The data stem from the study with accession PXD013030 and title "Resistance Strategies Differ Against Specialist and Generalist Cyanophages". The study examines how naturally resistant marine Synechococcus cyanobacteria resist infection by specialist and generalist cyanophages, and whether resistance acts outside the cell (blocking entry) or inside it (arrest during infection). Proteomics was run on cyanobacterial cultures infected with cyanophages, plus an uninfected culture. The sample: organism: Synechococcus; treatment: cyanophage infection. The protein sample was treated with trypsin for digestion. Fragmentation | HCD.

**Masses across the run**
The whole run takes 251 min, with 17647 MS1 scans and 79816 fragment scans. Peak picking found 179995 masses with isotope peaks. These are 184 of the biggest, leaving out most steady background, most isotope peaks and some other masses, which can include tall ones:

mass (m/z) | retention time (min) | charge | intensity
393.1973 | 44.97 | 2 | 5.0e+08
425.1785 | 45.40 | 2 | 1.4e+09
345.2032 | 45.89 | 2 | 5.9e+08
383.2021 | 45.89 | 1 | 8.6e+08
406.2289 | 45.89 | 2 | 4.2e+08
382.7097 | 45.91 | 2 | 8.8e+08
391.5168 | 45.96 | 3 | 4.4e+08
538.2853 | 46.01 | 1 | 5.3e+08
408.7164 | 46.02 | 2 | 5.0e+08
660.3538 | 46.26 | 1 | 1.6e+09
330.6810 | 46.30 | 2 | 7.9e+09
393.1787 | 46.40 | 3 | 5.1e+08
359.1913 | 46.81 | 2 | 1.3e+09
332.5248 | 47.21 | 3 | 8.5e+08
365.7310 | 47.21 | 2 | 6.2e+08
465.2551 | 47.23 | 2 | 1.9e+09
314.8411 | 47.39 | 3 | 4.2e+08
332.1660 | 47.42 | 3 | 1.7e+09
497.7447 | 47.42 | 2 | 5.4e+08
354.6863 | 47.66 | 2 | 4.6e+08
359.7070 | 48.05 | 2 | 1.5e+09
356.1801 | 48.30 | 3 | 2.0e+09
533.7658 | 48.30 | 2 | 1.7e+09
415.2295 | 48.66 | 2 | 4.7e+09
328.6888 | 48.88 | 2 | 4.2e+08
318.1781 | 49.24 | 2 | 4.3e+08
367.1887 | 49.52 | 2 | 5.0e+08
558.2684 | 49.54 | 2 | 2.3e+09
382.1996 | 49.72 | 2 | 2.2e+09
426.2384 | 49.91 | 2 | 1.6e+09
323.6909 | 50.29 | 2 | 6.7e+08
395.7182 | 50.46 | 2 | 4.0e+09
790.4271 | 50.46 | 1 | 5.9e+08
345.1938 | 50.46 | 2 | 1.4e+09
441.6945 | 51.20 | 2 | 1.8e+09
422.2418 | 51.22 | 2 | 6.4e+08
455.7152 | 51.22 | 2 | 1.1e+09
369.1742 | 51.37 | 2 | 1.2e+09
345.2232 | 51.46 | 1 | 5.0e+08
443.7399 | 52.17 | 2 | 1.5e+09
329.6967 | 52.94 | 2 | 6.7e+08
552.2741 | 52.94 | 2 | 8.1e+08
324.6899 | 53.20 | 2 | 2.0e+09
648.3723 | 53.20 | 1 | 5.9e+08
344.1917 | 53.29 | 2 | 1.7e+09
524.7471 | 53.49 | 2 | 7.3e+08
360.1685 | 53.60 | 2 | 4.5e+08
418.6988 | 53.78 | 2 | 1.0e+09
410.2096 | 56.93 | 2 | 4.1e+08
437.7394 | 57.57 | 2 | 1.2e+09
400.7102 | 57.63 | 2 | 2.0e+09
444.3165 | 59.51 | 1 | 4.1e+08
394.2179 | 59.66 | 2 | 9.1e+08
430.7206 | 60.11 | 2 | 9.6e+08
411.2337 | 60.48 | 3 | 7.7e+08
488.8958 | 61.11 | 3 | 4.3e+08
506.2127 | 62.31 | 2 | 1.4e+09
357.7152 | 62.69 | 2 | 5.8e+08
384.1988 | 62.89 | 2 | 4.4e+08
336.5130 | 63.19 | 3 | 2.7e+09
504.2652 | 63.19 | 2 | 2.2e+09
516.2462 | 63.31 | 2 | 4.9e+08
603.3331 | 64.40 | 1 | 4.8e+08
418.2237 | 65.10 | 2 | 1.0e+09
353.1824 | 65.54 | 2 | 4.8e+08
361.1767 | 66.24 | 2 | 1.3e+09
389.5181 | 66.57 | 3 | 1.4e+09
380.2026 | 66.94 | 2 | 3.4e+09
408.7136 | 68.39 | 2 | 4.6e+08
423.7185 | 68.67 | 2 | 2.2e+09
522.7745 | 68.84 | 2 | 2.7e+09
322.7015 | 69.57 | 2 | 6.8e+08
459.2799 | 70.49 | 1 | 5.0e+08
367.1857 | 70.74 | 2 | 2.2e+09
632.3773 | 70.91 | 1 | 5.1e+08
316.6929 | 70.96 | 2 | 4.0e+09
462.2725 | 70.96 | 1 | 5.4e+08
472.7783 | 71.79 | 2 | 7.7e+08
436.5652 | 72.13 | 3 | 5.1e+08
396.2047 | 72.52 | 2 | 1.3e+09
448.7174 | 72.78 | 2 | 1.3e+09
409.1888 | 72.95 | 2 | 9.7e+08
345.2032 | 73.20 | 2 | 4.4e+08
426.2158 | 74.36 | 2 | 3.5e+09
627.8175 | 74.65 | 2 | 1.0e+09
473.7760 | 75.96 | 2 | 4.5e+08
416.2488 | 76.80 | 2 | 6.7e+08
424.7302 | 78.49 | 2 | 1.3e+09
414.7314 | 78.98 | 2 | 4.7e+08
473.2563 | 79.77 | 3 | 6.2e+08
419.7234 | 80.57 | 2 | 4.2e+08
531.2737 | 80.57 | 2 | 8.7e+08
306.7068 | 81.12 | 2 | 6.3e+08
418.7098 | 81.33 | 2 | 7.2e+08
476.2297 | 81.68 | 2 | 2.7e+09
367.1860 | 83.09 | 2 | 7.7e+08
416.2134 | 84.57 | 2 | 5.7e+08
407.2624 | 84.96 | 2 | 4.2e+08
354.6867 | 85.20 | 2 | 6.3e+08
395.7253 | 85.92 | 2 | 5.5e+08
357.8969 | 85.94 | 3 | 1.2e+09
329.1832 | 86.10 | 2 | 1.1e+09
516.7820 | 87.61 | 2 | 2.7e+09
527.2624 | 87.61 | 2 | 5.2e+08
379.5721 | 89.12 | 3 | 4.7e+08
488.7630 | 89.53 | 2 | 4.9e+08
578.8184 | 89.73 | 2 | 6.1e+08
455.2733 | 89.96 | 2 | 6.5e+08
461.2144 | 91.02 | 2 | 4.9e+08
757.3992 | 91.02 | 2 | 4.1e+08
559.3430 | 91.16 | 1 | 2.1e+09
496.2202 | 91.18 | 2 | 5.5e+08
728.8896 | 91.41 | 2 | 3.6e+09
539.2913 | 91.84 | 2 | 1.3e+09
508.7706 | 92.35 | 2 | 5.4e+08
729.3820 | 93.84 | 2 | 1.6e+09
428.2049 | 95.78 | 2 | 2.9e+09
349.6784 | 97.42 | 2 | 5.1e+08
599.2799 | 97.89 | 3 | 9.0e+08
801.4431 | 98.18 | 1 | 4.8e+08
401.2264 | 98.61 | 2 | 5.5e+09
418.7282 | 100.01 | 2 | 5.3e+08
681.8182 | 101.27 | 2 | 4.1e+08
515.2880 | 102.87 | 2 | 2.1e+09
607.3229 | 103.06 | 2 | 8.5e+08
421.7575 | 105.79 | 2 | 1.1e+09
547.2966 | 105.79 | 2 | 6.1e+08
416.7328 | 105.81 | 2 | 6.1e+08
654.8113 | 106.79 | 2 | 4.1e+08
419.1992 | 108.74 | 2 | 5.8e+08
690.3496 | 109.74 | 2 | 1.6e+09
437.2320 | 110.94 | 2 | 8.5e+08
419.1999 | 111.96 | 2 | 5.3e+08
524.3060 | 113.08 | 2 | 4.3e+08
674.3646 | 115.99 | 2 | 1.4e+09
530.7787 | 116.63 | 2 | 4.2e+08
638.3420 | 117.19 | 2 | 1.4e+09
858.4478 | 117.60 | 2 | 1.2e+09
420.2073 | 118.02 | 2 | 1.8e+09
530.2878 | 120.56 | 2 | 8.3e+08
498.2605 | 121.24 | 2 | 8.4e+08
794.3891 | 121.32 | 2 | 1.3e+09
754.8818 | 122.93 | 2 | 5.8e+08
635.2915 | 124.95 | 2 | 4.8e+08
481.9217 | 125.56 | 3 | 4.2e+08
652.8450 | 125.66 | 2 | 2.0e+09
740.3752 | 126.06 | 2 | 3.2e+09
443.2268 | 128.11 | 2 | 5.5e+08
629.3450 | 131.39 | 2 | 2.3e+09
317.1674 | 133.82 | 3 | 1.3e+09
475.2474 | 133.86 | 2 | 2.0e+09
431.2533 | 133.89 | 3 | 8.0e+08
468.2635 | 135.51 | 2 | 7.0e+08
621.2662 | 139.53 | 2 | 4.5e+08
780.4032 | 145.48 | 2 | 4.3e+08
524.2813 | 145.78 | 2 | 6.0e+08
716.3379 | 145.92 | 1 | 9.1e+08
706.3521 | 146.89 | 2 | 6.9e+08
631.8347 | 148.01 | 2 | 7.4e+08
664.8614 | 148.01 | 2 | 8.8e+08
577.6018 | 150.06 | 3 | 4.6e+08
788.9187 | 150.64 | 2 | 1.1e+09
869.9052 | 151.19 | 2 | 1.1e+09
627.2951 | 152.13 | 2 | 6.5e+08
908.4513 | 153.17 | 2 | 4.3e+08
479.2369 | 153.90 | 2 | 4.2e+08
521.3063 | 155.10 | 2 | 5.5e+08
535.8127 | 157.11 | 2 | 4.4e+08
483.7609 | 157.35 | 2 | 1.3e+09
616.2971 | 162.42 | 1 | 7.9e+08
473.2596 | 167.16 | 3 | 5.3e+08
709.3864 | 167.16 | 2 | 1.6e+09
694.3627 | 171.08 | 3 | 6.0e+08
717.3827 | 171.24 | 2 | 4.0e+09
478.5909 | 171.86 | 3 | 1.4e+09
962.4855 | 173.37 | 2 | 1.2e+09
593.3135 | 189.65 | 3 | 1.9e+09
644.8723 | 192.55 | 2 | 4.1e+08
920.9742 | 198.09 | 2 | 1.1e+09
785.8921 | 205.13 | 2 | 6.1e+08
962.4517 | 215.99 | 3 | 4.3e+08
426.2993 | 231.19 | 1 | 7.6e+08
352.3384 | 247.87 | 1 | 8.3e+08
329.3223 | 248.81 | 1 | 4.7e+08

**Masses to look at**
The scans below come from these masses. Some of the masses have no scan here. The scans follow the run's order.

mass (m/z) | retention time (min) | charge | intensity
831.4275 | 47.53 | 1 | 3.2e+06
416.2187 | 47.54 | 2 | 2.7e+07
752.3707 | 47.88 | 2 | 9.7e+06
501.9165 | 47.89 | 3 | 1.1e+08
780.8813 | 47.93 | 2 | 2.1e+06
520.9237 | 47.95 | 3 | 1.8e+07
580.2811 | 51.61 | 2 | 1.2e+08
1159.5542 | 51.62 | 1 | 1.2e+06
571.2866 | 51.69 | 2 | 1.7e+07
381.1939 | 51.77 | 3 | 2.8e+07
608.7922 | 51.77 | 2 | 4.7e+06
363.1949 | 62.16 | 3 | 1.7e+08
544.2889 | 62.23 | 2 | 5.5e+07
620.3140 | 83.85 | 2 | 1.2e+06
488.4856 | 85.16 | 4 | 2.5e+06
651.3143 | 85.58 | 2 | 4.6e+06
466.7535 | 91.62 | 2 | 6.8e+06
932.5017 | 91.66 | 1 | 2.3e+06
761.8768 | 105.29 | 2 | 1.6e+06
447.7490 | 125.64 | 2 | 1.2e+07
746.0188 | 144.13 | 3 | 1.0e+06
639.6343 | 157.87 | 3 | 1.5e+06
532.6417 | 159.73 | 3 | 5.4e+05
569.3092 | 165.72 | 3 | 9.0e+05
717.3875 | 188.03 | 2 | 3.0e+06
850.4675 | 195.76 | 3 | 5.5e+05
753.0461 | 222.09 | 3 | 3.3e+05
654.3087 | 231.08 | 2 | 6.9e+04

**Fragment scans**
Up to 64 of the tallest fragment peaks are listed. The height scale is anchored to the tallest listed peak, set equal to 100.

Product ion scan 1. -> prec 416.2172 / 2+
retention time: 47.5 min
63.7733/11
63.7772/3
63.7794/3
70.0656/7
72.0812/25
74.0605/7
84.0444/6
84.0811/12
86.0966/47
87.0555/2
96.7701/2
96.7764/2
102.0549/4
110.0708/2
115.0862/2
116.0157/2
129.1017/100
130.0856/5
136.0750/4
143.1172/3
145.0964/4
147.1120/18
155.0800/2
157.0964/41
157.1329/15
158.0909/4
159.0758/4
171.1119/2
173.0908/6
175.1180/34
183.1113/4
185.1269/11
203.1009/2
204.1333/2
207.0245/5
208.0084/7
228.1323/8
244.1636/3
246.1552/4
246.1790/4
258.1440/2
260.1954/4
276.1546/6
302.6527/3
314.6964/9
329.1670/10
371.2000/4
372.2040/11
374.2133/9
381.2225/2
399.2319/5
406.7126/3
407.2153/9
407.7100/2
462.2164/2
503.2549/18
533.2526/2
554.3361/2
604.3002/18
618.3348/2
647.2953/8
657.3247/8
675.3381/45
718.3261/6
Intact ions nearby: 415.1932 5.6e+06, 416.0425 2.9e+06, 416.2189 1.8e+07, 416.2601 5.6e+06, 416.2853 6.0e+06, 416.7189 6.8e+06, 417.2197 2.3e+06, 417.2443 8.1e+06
Putative peptide: GVATEQAR
P(correct): 99%
Fragment ions:
72.0812  V immonium
74.0605  T immonium
84.0444  E-18 immonium
102.0549  E immonium
129.1017  a2
143.1172  internal VA-28
145.0964  internal AT-28
155.0800  internal AT-18
157.0964  b2
158.0909  y1-17
171.1119  internal VA
173.0908  internal AT
175.1180  y1
228.1323  b3
246.1552  y2
302.6527  y5^2
329.1670  y6-18^2
374.2133  y3
407.2153  parent-18^2
503.2549  y4
604.3002  y5
675.3381  y6

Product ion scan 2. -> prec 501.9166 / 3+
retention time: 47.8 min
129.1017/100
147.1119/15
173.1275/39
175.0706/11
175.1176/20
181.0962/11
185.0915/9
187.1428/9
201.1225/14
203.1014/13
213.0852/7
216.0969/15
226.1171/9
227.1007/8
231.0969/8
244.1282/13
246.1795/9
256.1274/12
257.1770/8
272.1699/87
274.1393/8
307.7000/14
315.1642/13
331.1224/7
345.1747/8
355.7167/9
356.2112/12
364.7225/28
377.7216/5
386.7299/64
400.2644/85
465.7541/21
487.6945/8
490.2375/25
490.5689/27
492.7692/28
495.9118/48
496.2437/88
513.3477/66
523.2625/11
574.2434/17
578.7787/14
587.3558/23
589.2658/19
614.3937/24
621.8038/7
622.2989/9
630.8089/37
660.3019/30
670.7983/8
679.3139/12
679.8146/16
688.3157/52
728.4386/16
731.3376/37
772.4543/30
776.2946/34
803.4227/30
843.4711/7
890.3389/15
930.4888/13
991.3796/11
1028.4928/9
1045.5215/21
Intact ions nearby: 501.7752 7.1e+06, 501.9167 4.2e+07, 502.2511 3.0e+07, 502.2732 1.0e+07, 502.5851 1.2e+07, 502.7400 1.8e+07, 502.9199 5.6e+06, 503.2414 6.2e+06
Putative peptide: KDSQDSDNTIKPR
P(correct): 99%
Fragment ions:
175.1176  y1
216.0969  internal SQ
226.1171  b2-18
227.1007  b2-17
244.1282  b2
257.1770  y4^2
272.1699  y2
307.7000  y5^2
331.1224  internal DSQ
355.7167  y6-18^2
356.2112  y6-17^2
364.7225  y6^2
400.2644  y3
465.7541  y8^2
495.9118  parent-18^3
496.2437  parent-17^3
513.3477  y4
523.2625  y9^2
574.2434  b5
578.7787  y10-17^2
614.3937  y5
621.8038  y11-18^2
622.2989  y11-17^2
630.8089  y11^2
679.3139  y12-18^2
679.8146  y12-17^2
688.3157  y12^2
728.4386  y6
776.2946  b7
843.4711  y7
890.3389  b8
930.4888  y8
991.3796  b9
1028.4928  y9-17
1045.5215  y9
Probably co-isolated: SSVAAGDGANR, charge 2, m/z 502.74; its peaks: b2 175.0706, b3 274.1393, b4 345.1747, y6 589.2658, y7 660.3019, y8 731.3376

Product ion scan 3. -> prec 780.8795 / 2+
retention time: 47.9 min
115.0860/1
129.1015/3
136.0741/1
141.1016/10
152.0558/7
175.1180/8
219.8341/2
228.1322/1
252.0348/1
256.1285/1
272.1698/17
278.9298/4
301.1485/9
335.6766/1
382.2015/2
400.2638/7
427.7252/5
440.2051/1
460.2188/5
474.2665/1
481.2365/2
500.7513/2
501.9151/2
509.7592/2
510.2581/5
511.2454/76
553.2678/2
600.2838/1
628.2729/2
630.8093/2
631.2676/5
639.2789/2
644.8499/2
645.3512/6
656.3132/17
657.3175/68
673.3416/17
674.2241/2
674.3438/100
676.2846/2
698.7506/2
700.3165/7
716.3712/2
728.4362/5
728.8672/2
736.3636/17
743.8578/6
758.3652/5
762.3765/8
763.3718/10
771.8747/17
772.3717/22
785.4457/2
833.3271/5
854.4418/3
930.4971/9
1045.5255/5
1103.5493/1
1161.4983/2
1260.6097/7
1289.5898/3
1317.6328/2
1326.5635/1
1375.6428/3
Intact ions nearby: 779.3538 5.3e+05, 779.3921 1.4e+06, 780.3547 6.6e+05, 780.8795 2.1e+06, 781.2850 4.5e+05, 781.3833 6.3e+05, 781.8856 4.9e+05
Compared with scan 2, this peptide measures about 57.02 Da heavier. Shared peaks include scan 2's y1, y2, y3, y6, y8, y9 and y11^2. Moved by the same mass: scan 2's b2 to 301.1485, b5 to 631.2676, b7 to 833.3271.
Putative peptide: K[+57.0215]DSQDSDNTIKPR
P(correct): 65%
Alternative assignments: KD[+57.0215]SQDSDNTIKPR (15%); [+57.0215]-KDSQDSDNTIKPR (5%)
The fragments leave the site open.
Fragment ions under the best match:
175.1180  y1
272.1698  y2
301.1485  b2
400.2638  y3
630.8093  y11^2
631.2676  b5
728.4362  y6
771.8747  parent-18^2
772.3717  parent-17^2
833.3271  b7
930.4971  y8
1045.5255  y9
1161.4983  b10
1260.6097  y11
1289.5898  b11
1375.6428  y12

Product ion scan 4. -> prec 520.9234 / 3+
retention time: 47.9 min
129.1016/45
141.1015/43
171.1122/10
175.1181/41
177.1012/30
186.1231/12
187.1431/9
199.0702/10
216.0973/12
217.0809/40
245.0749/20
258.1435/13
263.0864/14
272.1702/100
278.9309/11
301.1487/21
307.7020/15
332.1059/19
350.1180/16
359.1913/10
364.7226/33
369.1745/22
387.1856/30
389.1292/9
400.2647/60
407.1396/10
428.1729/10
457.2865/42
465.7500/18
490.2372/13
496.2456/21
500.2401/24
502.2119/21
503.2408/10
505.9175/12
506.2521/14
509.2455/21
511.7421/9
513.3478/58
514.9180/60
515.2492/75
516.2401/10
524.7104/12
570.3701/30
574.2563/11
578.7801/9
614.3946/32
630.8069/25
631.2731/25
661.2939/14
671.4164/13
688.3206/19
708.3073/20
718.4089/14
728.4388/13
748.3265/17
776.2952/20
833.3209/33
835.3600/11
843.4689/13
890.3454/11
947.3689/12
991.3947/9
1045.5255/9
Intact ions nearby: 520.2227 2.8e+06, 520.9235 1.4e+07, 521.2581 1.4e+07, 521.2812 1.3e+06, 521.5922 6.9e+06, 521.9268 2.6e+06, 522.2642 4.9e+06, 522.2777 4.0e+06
Compared with scan 2, this peptide measures about 57.02 Da heavier. Recurring here: that scan's y5^2, y6, y6^2, y7, y8^2, y9, y11^2 and y12^2. Moved by the same mass: that scan's b2 to 301.1487, b5 to 631.2731, b7 to 833.3209, b8 to 947.3689.
Putative peptide: K[+57.0215]DSQDSDNTIKPR
P(correct): 50%
Alternative assignments: [+57.0215]-KDSQDSDNTIKPR (35%); another sequence or form (15%)
The fragments leave the site open.
Fragment ions under the best match:
175.1181  y1
216.0973  internal SQ
272.1702  y2
301.1487  b2
307.7020  y5^2
364.7226  y6^2
400.2647  y3
465.7500  y8^2
513.3478  y4
514.9180  parent-18^3
515.2492  parent-17^3
516.2401  b4
524.7104  b9^2
578.7801  y10-17^2
614.3946  y5
630.8069  y11^2
631.2731  b5
688.3206  y12^2
728.4388  y6
833.3209  b7
843.4689  y7
947.3689  b8
1045.5255  y9

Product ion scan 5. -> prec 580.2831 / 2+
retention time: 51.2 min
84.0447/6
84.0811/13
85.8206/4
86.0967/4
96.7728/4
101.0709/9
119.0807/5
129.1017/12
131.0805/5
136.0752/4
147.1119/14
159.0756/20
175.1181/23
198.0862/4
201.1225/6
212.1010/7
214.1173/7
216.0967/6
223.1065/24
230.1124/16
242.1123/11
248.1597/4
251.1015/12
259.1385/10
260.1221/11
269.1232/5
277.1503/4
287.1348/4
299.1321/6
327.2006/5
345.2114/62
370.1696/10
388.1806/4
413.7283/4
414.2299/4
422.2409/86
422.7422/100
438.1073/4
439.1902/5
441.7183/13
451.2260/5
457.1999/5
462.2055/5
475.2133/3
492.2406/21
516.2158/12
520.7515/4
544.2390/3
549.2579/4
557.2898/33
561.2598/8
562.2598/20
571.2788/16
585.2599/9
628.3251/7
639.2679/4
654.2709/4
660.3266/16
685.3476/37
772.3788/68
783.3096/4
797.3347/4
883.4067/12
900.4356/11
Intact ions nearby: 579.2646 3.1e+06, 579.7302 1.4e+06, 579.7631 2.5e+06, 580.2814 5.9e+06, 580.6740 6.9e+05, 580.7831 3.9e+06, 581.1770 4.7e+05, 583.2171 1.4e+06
Putative peptide: TGTQSGAPDPTK
P(correct): 99%
Fragment ions:
84.0447  Q-17 immonium
84.0811  K-17 immonium
101.0709  Q immonium
129.1017  y1-18
131.0805  a2
147.1119  y1
159.0756  b2
198.0862  internal QS-18
212.1010  internal TQ-18
216.0967  internal QS
230.1124  internal TQ
242.1123  b3-18
248.1597  y2
260.1221  b3
269.1232  internal GTQ-18
287.1348  internal GTQ
327.2006  y3-18
345.2114  y3
370.1696  b4-18
388.1806  b4
441.7183  y9-18^2
457.1999  b5-18
475.2133  b5
492.2406  y10-18^2
520.7515  y11-18^2
557.2898  y5
571.2788  parent-18^2
585.2599  b7-18
628.3251  y6
685.3476  y7
772.3788  y8
797.3347  b9-18
883.4067  y9-17
900.4356  y9

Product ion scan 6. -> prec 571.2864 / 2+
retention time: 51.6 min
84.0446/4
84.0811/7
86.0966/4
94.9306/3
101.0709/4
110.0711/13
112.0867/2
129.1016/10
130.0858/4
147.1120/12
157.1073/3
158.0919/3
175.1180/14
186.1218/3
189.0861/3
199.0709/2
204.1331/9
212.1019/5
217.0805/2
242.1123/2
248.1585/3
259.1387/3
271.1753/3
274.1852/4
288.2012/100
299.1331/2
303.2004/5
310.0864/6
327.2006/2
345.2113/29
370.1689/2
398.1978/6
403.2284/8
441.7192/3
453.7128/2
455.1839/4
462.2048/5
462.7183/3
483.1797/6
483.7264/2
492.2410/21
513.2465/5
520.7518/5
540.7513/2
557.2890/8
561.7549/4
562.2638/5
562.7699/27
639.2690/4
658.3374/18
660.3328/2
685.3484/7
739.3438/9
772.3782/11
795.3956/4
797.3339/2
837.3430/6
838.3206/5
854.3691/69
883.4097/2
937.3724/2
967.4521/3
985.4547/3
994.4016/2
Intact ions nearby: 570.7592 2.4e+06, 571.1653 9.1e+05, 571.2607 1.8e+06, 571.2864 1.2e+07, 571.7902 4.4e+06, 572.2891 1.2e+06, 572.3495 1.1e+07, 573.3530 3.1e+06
Putative peptide: RGPQQGDDLR
P(correct): 90%
Fragment ions:
84.0446  Q-17 immonium
86.0966  L/I immonium
101.0709  Q immonium
112.0867  R-17 immonium
157.1073  y1-18
158.0919  y1-17
175.1180  y1
271.1753  y2-17
288.2012  y2
403.2284  y3
562.7699  parent-17^2
739.3438  b7
837.3430  b8-17
854.3691  b8
967.4521  b9
985.4547  y9

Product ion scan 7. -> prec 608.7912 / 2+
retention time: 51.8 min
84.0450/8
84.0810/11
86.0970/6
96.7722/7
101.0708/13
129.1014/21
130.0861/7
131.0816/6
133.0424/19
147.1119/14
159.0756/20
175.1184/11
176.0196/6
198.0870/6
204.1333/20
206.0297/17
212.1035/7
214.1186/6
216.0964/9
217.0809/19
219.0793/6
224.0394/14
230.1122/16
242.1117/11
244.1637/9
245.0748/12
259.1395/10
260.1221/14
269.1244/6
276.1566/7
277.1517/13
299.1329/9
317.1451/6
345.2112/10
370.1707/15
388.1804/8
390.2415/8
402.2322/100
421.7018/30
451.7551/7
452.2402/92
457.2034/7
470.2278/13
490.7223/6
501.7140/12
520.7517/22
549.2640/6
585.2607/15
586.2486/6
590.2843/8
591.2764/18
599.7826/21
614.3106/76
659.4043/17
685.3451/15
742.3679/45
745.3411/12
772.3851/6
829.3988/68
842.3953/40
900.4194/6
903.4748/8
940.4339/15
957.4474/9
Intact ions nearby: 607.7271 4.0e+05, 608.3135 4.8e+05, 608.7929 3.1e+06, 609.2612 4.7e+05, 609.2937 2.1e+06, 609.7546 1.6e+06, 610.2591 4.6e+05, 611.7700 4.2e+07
Putative peptide: TGTQSGAPD[+57.0215]PTK
P(correct): 40%
Alternative assignments: another sequence or form (60%)
Fragment ions:
84.0450  Q-17 immonium
84.0810  K-17 immonium
101.0708  Q immonium
129.1014  y1-18
130.0861  y1-17
131.0816  a2
147.1119  y1
159.0756  b2
198.0870  internal SGA-18
216.0964  internal SGA
242.1117  b3-18
260.1221  b3
299.1329  internal TQS-18
317.1451  internal TQS
345.2112  y3
370.1707  b4-18
388.1804  b4
457.2034  b5-18
470.2278  y9-18^2
520.7517  y10-18^2
549.2640  y11-18^2
585.2607  b7-18
586.2486  b7-17
599.7826  parent-18^2
614.3106  y5
685.3451  y6
742.3679  y7
829.3988  y8
940.4339  y9-17

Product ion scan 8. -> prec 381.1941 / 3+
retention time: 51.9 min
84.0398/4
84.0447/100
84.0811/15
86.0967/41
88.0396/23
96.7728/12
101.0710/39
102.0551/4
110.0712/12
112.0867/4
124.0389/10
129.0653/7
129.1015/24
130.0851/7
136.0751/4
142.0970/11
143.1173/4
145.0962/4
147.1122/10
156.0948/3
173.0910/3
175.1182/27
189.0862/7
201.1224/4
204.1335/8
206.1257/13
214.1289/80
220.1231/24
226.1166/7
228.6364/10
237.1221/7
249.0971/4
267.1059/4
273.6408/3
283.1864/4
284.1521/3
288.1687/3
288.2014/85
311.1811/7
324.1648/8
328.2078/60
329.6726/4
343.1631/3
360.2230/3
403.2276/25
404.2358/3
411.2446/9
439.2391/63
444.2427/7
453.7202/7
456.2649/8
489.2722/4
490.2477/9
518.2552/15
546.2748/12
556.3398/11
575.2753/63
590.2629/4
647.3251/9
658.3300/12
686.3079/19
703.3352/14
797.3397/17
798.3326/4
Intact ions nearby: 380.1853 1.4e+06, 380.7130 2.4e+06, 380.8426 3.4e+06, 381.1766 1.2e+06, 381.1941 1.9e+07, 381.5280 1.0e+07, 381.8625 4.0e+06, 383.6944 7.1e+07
Same neutral mass as scan 6, in a different charge state and at about the same time. The peaks in common include that scan's y1, y2 and y3.
Putative peptide: RGPQQGDDLR
P(correct): 99%
Fragment ions:
84.0447  Q-17 immonium
86.0967  L/I immonium
88.0396  D immonium
101.0710  Q immonium
112.0867  R-17 immonium
156.0948  b3^2
175.1182  y1
214.1289  b2
220.1231  b4^2
226.1166  internal PQ
283.1864  a3
284.1521  b5^2
288.2014  y2
311.1811  b3
343.1631  y6-18^2
403.2276  y3
411.2446  a4
439.2391  b4
518.2552  y4
575.2753  y5
686.3079  y6-17
703.3352  y6

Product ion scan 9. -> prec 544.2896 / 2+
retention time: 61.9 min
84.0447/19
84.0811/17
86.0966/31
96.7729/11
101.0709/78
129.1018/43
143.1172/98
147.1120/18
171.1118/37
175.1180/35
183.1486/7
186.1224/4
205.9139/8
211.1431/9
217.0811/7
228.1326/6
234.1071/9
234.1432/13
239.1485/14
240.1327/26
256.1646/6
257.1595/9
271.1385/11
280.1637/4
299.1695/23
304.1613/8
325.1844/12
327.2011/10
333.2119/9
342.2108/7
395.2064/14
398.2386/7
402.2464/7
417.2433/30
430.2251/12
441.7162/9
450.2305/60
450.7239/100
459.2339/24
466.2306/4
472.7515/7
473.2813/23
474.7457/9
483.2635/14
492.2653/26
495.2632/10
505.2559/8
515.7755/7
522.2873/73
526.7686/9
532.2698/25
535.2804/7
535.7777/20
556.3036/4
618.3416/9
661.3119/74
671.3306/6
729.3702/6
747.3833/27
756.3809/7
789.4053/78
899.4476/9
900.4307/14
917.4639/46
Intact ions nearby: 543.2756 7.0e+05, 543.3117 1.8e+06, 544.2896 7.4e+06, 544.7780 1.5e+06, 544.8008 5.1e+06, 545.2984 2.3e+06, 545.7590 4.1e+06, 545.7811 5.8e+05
Putative peptide: GIQKEDIER
P(correct): 99%
Fragment ions:
84.0447  E-18 immonium
84.0811  K-17 immonium
86.0966  L/I immonium
101.0709  Q immonium
143.1172  a2
171.1118  b2
175.1180  y1
257.1595  internal QK
299.1695  b3
304.1613  y2
395.2064  y6^2
417.2433  y3
450.2305  y7-18^2
450.7239  y7-17^2
459.2339  y7^2
515.7755  y8^2
532.2698  y4
535.2804  parent-18^2
535.7777  parent-17^2
556.3036  b5
661.3119  y5
671.3306  b6
789.4053  y6
899.4476  y7-18
900.4307  y7-17
917.4639  y7

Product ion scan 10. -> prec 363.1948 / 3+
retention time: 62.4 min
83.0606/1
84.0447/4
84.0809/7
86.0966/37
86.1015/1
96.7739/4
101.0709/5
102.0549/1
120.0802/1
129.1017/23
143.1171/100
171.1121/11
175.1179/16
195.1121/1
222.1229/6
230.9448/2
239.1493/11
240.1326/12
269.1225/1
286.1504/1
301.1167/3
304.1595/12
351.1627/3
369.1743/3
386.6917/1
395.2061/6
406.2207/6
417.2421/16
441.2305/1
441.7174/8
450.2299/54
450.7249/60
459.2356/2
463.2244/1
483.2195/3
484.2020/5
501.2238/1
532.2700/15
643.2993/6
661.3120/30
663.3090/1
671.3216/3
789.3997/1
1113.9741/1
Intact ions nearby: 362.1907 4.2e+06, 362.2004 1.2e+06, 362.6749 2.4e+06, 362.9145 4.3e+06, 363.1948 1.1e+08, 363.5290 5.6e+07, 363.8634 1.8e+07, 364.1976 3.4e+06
The same neutral mass as scan 9, in a different charge state. Recurring here: that scan's y1, y2, y3, y4, y5, y6, y6^2 and y7^2.
Putative peptide: GIQKEDIER
P(correct): 99%
Fragment ions:
84.0447  E-18 immonium
84.0809  K-17 immonium
86.0966  L/I immonium
101.0709  Q immonium
102.0549  E immonium
143.1171  a2
171.1121  b2
175.1179  y1
286.1504  y2-18
304.1595  y2
386.6917  y6-17^2
395.2061  y6^2
417.2421  y3
450.2299  y7-18^2
450.7249  y7-17^2
459.2356  y7^2
501.2238  internal QKED
532.2700  y4
643.2993  y5-18
661.3120  y5
789.3997  y6

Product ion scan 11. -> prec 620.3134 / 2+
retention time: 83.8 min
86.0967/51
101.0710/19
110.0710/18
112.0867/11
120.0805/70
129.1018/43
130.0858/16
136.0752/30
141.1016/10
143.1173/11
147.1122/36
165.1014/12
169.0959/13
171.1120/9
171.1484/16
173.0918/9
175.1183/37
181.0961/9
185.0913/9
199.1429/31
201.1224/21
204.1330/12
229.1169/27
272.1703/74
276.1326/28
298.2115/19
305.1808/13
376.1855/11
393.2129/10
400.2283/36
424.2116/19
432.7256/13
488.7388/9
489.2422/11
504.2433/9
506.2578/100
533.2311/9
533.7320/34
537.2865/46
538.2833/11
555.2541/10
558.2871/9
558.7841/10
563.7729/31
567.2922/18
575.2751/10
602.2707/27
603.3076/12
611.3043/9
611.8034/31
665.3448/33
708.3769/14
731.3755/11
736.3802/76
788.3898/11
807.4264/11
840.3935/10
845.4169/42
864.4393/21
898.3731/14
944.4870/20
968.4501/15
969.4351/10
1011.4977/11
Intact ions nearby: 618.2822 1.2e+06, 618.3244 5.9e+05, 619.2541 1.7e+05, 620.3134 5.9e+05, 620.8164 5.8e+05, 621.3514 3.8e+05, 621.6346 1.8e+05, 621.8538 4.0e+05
Putative peptide: LDFQAQHQPR
P(correct): 99%
Fragment ions:
86.0967  L/I immonium
101.0710  Q immonium
110.0710  H immonium
112.0867  R-17 immonium
120.0805  F immonium
175.1183  y1
201.1224  a2
229.1169  b2
272.1703  y2
276.1326  internal FQ
376.1855  b3
400.2283  y3
424.2116  y7-17^2
432.7256  y7^2
504.2433  b4
506.2578  y8^2
537.2865  y4
555.2541  y9-17^2
563.7729  y9^2
575.2751  b5
611.3043  parent-18^2
611.8034  parent-17^2
665.3448  y5
736.3802  y6
840.3935  b7
864.4393  y7
968.4501  b8
1011.4977  y8

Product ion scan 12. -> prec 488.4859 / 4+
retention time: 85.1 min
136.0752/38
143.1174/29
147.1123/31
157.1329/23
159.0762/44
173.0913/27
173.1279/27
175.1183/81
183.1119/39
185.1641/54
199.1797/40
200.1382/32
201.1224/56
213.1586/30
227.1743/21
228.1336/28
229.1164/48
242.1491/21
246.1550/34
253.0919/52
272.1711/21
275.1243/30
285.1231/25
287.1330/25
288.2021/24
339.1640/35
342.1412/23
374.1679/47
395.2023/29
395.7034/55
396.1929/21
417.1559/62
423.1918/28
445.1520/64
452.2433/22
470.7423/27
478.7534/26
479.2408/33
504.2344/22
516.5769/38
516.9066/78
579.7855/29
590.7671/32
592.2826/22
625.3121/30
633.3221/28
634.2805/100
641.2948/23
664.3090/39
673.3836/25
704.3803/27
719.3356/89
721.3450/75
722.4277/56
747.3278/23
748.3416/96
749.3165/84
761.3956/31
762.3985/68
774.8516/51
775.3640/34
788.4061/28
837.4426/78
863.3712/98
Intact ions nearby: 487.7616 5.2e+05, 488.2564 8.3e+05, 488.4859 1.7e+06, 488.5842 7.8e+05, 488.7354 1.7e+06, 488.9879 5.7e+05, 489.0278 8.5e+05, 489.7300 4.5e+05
Putative peptide: SAQVQGLSSDHSLHEEAR
P(correct): 99%
Fragment ions:
159.0762  b2
175.1183  y1
246.1550  y2
287.1330  b3
423.1918  y11^3
504.2344  y4
590.7671  y10^2
634.2805  y11^2
641.2948  y5
719.3356  y13^2
774.8516  y14-17^2

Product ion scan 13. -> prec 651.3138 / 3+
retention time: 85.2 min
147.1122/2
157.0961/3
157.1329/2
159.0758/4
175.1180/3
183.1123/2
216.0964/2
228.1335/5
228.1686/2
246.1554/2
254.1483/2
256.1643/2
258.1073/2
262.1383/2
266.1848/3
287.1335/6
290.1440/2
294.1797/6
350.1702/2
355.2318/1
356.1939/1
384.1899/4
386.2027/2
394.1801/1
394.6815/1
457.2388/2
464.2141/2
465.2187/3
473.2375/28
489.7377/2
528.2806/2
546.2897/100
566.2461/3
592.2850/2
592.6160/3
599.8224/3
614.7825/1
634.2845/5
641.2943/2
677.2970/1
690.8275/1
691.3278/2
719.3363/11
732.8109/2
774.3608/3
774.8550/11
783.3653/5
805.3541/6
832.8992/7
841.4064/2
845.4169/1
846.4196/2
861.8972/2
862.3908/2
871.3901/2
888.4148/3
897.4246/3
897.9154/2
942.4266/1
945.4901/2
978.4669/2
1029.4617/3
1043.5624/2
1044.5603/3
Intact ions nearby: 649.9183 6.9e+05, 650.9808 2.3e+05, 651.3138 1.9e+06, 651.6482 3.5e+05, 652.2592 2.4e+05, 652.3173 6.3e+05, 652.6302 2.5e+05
Putative peptide: SAQVQGLSSDHSLHEEAR picked at isotope +1
P(correct): 99%
Fragment ions:
159.0758  b2
175.1180  y1
246.1554  y2
287.1335  b3
356.1939  internal QVQ
386.2027  b4
489.7377  y8^2
634.2845  y11^2
641.2943  y5
690.8275  y12^2
691.3278  y12^2 M+1
719.3363  y13^2
774.3608  y14-18^2
774.8550  y14-17^2
783.3653  y14^2
832.8992  y15^2
841.4064  y7
888.4148  y16-17^2
978.4669  y8

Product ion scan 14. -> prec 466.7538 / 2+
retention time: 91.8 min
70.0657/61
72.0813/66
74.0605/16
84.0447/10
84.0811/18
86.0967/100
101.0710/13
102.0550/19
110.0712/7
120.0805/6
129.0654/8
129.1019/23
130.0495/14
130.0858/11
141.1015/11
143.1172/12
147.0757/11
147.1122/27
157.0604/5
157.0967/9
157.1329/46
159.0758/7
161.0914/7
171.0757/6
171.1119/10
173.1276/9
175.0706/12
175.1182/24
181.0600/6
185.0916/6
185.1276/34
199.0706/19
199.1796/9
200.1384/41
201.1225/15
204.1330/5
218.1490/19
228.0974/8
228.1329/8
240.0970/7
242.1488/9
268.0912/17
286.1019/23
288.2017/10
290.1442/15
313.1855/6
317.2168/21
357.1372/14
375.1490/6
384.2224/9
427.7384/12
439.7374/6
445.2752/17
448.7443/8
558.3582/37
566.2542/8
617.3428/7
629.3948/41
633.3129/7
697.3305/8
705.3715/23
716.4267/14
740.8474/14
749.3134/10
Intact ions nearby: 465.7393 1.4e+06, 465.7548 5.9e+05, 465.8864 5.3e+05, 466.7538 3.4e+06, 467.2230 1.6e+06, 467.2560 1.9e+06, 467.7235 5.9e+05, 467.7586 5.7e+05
Putative peptide: [+42.0106]-SSSAIQVAK
P(correct): 99%
Fragment ions:
72.0813  V immonium
84.0447  Q-17 immonium
84.0811  K-17 immonium
86.0967  L/I immonium
101.0710  Q immonium
102.0550  a1
129.1019  y1-18
130.0495  b1
130.0858  y1-17
143.1172  internal VA-28
147.0757  internal SS-28
147.1122  y1
157.0604  internal SS-18
157.1329  internal AI-28
159.0758  internal SA
171.1119  internal VA
175.0706  internal SS
185.1276  internal AI
199.0706  b2-18
200.1384  y2-18
201.1225  y2-17
218.1490  y2
228.1329  internal QV
242.1488  internal IQ
286.1019  b3-18
313.1855  internal AIQ
317.2168  y3
357.1372  b4-18
375.1490  b4
445.2752  y4
558.3582  y5
629.3948  y6
716.4267  y7

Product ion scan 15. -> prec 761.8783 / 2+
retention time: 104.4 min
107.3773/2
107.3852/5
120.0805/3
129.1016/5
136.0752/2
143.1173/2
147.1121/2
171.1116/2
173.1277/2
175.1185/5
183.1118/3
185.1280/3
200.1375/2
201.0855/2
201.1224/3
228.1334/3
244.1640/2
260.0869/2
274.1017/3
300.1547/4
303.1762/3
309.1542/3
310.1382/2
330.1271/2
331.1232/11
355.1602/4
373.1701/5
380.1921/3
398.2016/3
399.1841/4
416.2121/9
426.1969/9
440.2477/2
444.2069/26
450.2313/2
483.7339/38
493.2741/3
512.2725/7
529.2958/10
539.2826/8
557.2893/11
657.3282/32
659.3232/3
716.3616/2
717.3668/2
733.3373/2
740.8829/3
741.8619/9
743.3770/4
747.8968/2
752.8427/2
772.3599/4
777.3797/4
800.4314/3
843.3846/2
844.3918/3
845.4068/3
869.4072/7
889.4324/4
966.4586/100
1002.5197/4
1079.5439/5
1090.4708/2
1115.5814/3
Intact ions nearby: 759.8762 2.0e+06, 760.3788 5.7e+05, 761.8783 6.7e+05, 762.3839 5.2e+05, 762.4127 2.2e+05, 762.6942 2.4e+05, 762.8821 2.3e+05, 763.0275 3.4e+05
Putative peptide: IGSDALPPDPQEQR
P(correct): 99%
Fragment ions:
143.1173  a2
171.1116  b2
175.1185  y1
185.1280  internal AL
260.0869  internal GSD
274.1017  internal SDA
300.1547  internal DAL
303.1762  y2
310.1382  internal PPD
331.1232  internal GSDA
355.1602  b4-18
373.1701  b4
416.2121  a5
426.1969  b5-18
444.2069  b5
483.7339  y8^2
529.2958  a6
539.2826  b6-18
557.2893  b6
657.3282  y5
772.3599  y6
869.4072  y7
966.4586  y8
1079.5439  y9

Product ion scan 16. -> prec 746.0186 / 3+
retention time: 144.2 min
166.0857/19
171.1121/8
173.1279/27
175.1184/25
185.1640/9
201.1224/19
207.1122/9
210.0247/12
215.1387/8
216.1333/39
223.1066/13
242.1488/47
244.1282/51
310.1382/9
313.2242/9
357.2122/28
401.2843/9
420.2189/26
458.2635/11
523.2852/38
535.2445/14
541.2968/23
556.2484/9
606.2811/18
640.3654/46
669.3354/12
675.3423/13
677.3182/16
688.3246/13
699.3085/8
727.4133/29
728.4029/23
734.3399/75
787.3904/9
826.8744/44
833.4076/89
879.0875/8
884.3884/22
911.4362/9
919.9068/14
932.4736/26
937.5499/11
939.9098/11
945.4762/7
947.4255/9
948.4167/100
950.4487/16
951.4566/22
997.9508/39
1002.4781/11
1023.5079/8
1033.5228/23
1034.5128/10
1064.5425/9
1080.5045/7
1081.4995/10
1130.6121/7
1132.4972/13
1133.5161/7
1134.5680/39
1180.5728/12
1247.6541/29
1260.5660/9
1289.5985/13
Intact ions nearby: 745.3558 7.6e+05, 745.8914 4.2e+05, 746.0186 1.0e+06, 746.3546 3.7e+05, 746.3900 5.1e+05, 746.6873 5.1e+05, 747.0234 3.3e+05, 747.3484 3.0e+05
Putative peptide: AGIVGADGPTHQGQYDISYMR
P(correct): 99%
Fragment ions:
175.1184  y1
242.1488  b3
556.2484  y4
669.3354  y5
699.3085  y11^2
826.8744  y14^2
884.3884  y15^2
919.9068  y16^2
939.9098  y17-17^2
947.4255  y7
948.4167  y17^2
997.9508  y18^2
1132.4972  y9
1260.5660  y10

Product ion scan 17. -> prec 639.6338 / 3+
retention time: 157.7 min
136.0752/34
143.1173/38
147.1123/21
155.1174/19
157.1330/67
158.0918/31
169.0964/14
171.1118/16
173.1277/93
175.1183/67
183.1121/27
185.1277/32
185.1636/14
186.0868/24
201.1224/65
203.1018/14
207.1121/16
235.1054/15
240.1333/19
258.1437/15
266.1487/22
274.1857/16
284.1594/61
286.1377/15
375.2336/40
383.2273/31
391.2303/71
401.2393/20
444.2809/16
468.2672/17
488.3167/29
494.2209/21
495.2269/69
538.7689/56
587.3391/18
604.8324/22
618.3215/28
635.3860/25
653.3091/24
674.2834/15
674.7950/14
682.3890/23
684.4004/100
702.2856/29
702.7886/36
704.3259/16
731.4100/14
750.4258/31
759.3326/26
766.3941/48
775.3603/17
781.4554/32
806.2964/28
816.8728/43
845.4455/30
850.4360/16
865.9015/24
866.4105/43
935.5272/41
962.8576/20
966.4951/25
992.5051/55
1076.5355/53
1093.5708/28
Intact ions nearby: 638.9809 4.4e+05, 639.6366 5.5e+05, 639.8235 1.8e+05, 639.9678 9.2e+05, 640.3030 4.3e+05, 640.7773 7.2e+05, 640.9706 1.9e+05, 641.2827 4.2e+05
Putative peptide: LSTVLGGGEDPGPPAEIVR and an iron(III) ion in place of three protons (+52.911 Da), position not fixed by the fragments
P(correct): 40%
Alternative assignments: another sequence or form (60%)
Fragment ions:
158.0918  y1-17
173.1277  a2
175.1183  y1
183.1121  b2-18
201.1224  b2
266.1487  internal PPA
274.1857  y2
284.1594  b3-18
383.2273  b4-18
391.2303  y7^2
401.2393  b4
468.2672  y9^2
684.4004  y6
702.2856  y14^2
702.7886  y14^2 M+1
781.4554  y7
935.5272  y9

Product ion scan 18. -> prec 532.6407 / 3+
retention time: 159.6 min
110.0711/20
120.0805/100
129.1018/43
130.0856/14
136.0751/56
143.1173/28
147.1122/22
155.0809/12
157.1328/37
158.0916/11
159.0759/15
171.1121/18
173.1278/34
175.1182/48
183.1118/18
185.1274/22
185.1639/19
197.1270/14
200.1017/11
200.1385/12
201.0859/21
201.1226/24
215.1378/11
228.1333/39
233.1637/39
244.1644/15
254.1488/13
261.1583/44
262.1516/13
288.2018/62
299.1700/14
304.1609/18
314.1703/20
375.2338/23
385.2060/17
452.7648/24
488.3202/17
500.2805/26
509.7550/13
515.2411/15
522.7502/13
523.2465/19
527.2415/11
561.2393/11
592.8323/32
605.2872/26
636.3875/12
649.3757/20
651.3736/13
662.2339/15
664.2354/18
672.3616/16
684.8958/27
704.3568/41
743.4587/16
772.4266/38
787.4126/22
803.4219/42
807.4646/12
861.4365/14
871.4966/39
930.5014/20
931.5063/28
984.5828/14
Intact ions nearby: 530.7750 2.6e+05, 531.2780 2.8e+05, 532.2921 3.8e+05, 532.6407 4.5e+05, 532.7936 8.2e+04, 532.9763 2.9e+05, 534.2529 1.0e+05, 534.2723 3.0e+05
Putative peptide: AGVALAEIVSK[+57.0215]PDLR
P(correct): 75%
Alternative assignments: another sequence or form (25%)
Fragment ions:
158.0916  y1-17
175.1182  y1
200.1385  a3
228.1333  b3
288.2018  y2
299.1700  b4
314.1703  internal LAE
385.2060  internal ALAE
500.2805  y4
592.8323  y10^2
649.3757  y11^2
684.8958  y12^2
772.4266  y6
871.4966  y7
984.5828  y8

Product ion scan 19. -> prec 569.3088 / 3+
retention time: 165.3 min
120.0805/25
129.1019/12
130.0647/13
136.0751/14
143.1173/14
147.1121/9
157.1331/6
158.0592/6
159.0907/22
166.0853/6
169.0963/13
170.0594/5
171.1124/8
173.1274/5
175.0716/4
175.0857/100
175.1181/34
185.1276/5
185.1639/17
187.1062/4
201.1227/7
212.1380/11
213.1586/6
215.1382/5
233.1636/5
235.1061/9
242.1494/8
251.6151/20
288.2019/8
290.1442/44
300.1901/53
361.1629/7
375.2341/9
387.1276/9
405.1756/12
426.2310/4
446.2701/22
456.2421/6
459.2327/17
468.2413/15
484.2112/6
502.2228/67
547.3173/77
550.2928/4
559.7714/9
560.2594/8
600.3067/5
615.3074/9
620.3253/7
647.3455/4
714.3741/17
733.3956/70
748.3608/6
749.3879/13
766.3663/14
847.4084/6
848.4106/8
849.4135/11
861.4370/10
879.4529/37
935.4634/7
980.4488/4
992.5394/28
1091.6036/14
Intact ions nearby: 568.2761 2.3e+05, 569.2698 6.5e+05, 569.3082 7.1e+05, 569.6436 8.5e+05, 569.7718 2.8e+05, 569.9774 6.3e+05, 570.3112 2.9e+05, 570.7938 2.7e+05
Putative peptide: LAEHVDTLIVIPN[+0.9840]DR
P(correct): 99%
Fragment ions:
157.1331  a2
175.1181  y1
185.1276  b2
251.6151  y4^2
290.1442  y2
484.2112  y4-18
502.2228  y4
550.2928  b5
615.3074  y5
714.3741  y6
748.3608  b7-18
766.3663  b7
861.4370  b8-18
879.4529  b8
992.5394  b9
1091.6036  b10

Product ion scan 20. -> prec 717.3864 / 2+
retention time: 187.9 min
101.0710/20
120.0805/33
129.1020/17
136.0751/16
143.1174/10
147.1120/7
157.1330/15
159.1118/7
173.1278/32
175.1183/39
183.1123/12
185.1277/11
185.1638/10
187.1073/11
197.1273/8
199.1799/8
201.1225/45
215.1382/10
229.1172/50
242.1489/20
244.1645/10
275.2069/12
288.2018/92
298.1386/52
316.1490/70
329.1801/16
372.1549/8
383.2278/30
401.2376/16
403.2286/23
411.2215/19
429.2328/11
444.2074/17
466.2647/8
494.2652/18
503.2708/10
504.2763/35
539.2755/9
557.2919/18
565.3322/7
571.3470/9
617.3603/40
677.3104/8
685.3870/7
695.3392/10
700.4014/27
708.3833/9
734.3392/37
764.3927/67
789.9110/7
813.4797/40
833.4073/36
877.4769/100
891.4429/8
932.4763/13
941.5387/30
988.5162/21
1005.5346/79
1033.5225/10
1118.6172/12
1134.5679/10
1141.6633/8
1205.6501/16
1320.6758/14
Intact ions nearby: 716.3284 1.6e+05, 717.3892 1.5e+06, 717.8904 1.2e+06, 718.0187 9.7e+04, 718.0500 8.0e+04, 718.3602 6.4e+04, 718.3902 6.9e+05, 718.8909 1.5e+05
Putative peptide: IDSLQLM[+15.9949]LTDLR
P(correct): 99%
Fragment ions:
101.0710  Q immonium
175.1183  y1
197.1273  internal LT-18
201.1225  a2
215.1382  internal LT
229.1172  b2
242.1489  internal LQ
288.2018  y2
298.1386  b3-18
316.1490  b3
329.1801  internal SLQ
401.2376  a4
403.2286  y3
411.2215  b4-18
429.2328  b4
444.2074  internal DSLQ
494.2652  y8-18^2
503.2708  y8^2
504.2763  y4
539.2755  b5-18
557.2919  b5
617.3603  y5
685.3870  parent-64^2
708.3833  parent-18^2
764.3927  y6
813.4797  y7-64
877.4769  y7
941.5387  y8-64
988.5162  y8-17
1005.5346  y8
1118.6172  y9
1205.6501  y10
1320.6758  y11

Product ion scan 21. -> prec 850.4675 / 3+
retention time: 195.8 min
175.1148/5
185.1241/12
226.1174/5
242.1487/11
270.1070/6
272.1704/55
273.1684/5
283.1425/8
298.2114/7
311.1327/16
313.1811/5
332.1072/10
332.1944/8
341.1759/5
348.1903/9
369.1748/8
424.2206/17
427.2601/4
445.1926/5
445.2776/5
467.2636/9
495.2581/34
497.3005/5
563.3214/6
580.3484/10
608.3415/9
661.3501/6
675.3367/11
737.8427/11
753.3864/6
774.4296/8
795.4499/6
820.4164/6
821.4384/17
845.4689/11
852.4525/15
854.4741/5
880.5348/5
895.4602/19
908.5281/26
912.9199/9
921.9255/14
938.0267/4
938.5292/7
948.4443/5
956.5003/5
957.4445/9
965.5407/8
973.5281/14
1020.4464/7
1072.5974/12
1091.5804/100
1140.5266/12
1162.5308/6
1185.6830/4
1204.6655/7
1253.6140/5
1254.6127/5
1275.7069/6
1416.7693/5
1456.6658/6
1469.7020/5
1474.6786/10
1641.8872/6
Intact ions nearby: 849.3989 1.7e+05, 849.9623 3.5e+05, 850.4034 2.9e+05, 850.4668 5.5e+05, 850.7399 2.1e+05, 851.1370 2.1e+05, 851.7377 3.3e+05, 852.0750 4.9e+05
Putative peptide: VRNPGAVTLPQGSSLVQAIDLAGGTK
P(correct): 90%
Fragment ions:
467.2636  b4
661.3501  y7
774.4296  y8
795.4499  b8
821.4384  y17^2
845.4689  y9
880.5348  a9
908.5281  b9
956.5003  y10-17
973.5281  y10
1072.5974  y11
1185.6830  y12
1416.7693  y15
1641.8872  y17

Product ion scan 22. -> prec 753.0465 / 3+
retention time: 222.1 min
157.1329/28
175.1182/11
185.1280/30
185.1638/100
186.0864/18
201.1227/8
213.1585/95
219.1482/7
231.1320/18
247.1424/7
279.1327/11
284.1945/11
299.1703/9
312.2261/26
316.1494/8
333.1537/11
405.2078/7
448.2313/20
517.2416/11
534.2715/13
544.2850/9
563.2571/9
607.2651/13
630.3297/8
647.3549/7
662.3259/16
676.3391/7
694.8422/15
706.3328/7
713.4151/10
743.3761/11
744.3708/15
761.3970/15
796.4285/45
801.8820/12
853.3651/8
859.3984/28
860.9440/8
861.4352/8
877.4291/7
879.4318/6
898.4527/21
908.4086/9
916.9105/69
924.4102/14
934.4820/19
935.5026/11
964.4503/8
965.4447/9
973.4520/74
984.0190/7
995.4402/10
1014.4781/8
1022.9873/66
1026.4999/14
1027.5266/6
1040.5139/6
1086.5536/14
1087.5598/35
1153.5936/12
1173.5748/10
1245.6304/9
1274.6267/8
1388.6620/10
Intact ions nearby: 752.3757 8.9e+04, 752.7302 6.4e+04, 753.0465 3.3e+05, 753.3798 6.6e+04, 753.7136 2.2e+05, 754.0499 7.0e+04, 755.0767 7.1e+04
Putative peptide: VIVLDDDVNTFQHVVDC[+57.0215]LR
P(correct): 99%
Fragment ions:
175.1182  y1
185.1638  a2
213.1585  b2
312.2261  b3
448.2313  y3
563.2571  y4
662.3259  y5
694.8422  y11^2
743.3761  y6-18
744.3708  y12^2
761.3970  y6
801.8820  y13^2
859.3984  y14^2
898.4527  y7
916.9105  y15^2
964.4503  y16-18^2
973.4520  y16^2
1014.4781  y17-17^2
1022.9873  y17^2
1026.4999  y8
1173.5748  y9
1274.6267  y10
1388.6620  y11

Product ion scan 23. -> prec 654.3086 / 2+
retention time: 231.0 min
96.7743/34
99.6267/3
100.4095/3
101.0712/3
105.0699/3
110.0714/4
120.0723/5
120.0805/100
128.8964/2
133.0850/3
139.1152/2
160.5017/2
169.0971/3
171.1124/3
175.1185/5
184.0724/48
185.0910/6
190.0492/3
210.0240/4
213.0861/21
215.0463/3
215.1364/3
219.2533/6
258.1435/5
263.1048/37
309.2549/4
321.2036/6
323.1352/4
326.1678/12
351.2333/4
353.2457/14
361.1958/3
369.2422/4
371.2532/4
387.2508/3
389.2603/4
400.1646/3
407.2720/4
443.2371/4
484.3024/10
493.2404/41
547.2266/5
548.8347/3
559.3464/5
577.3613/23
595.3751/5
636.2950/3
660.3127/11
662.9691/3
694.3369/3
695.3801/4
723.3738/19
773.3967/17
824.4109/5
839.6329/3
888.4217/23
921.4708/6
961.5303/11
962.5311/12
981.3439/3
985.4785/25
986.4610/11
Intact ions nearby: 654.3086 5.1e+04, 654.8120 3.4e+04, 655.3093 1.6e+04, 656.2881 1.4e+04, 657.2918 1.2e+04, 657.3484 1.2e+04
Putative peptide: no confident match

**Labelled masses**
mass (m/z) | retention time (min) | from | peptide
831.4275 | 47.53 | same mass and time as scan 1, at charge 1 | GVATEQAR
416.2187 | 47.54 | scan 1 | GVATEQAR
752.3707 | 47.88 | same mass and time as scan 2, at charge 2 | KDSQDSDNTIKPR
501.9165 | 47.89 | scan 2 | KDSQDSDNTIKPR
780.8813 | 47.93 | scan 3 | K[+57.0215]DSQDSDNTIKPR (site uncertain)
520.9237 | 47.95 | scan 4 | K[+57.0215]DSQDSDNTIKPR (site uncertain)
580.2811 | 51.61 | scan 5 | TGTQSGAPDPTK
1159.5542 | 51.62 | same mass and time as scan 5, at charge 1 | TGTQSGAPDPTK
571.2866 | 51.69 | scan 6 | RGPQQGDDLR
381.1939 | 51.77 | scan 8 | RGPQQGDDLR
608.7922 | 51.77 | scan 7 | TGTQSGAPD[+57.0215]PTK (only a guess)
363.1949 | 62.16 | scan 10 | GIQKEDIER
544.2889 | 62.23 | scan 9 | GIQKEDIER
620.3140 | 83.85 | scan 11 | LDFQAQHQPR
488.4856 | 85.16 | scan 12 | SAQVQGLSSDHSLHEEAR
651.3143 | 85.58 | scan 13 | SAQVQGLSSDHSLHEEAR picked at isotope +1
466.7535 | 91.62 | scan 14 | [+42.0106]-SSSAIQVAK
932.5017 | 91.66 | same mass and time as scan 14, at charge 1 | [+42.0106]-SSSAIQVAK
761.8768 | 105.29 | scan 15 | IGSDALPPDPQEQR
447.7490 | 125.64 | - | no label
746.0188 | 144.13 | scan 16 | AGIVGADGPTHQGQYDISYMR
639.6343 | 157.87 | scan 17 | LSTVLGGGEDPGPPAEIVR, carrying an iron(III) ion in place of three protons (+52.911 Da) at an undetermined site (only a guess)
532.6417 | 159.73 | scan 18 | AGVALAEIVSK[+57.0215]PDLR (uncertain)
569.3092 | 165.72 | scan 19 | LAEHVDTLIVIPN[+0.9840]DR
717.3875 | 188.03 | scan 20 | IDSLQLM[+15.9949]LTDLR
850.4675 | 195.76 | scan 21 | VRNPGAVTLPQGSSLVQAIDLAGGTK
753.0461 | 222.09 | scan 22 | VIVLDDDVNTFQHVVDC[+57.0215]LR
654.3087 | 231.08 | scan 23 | no label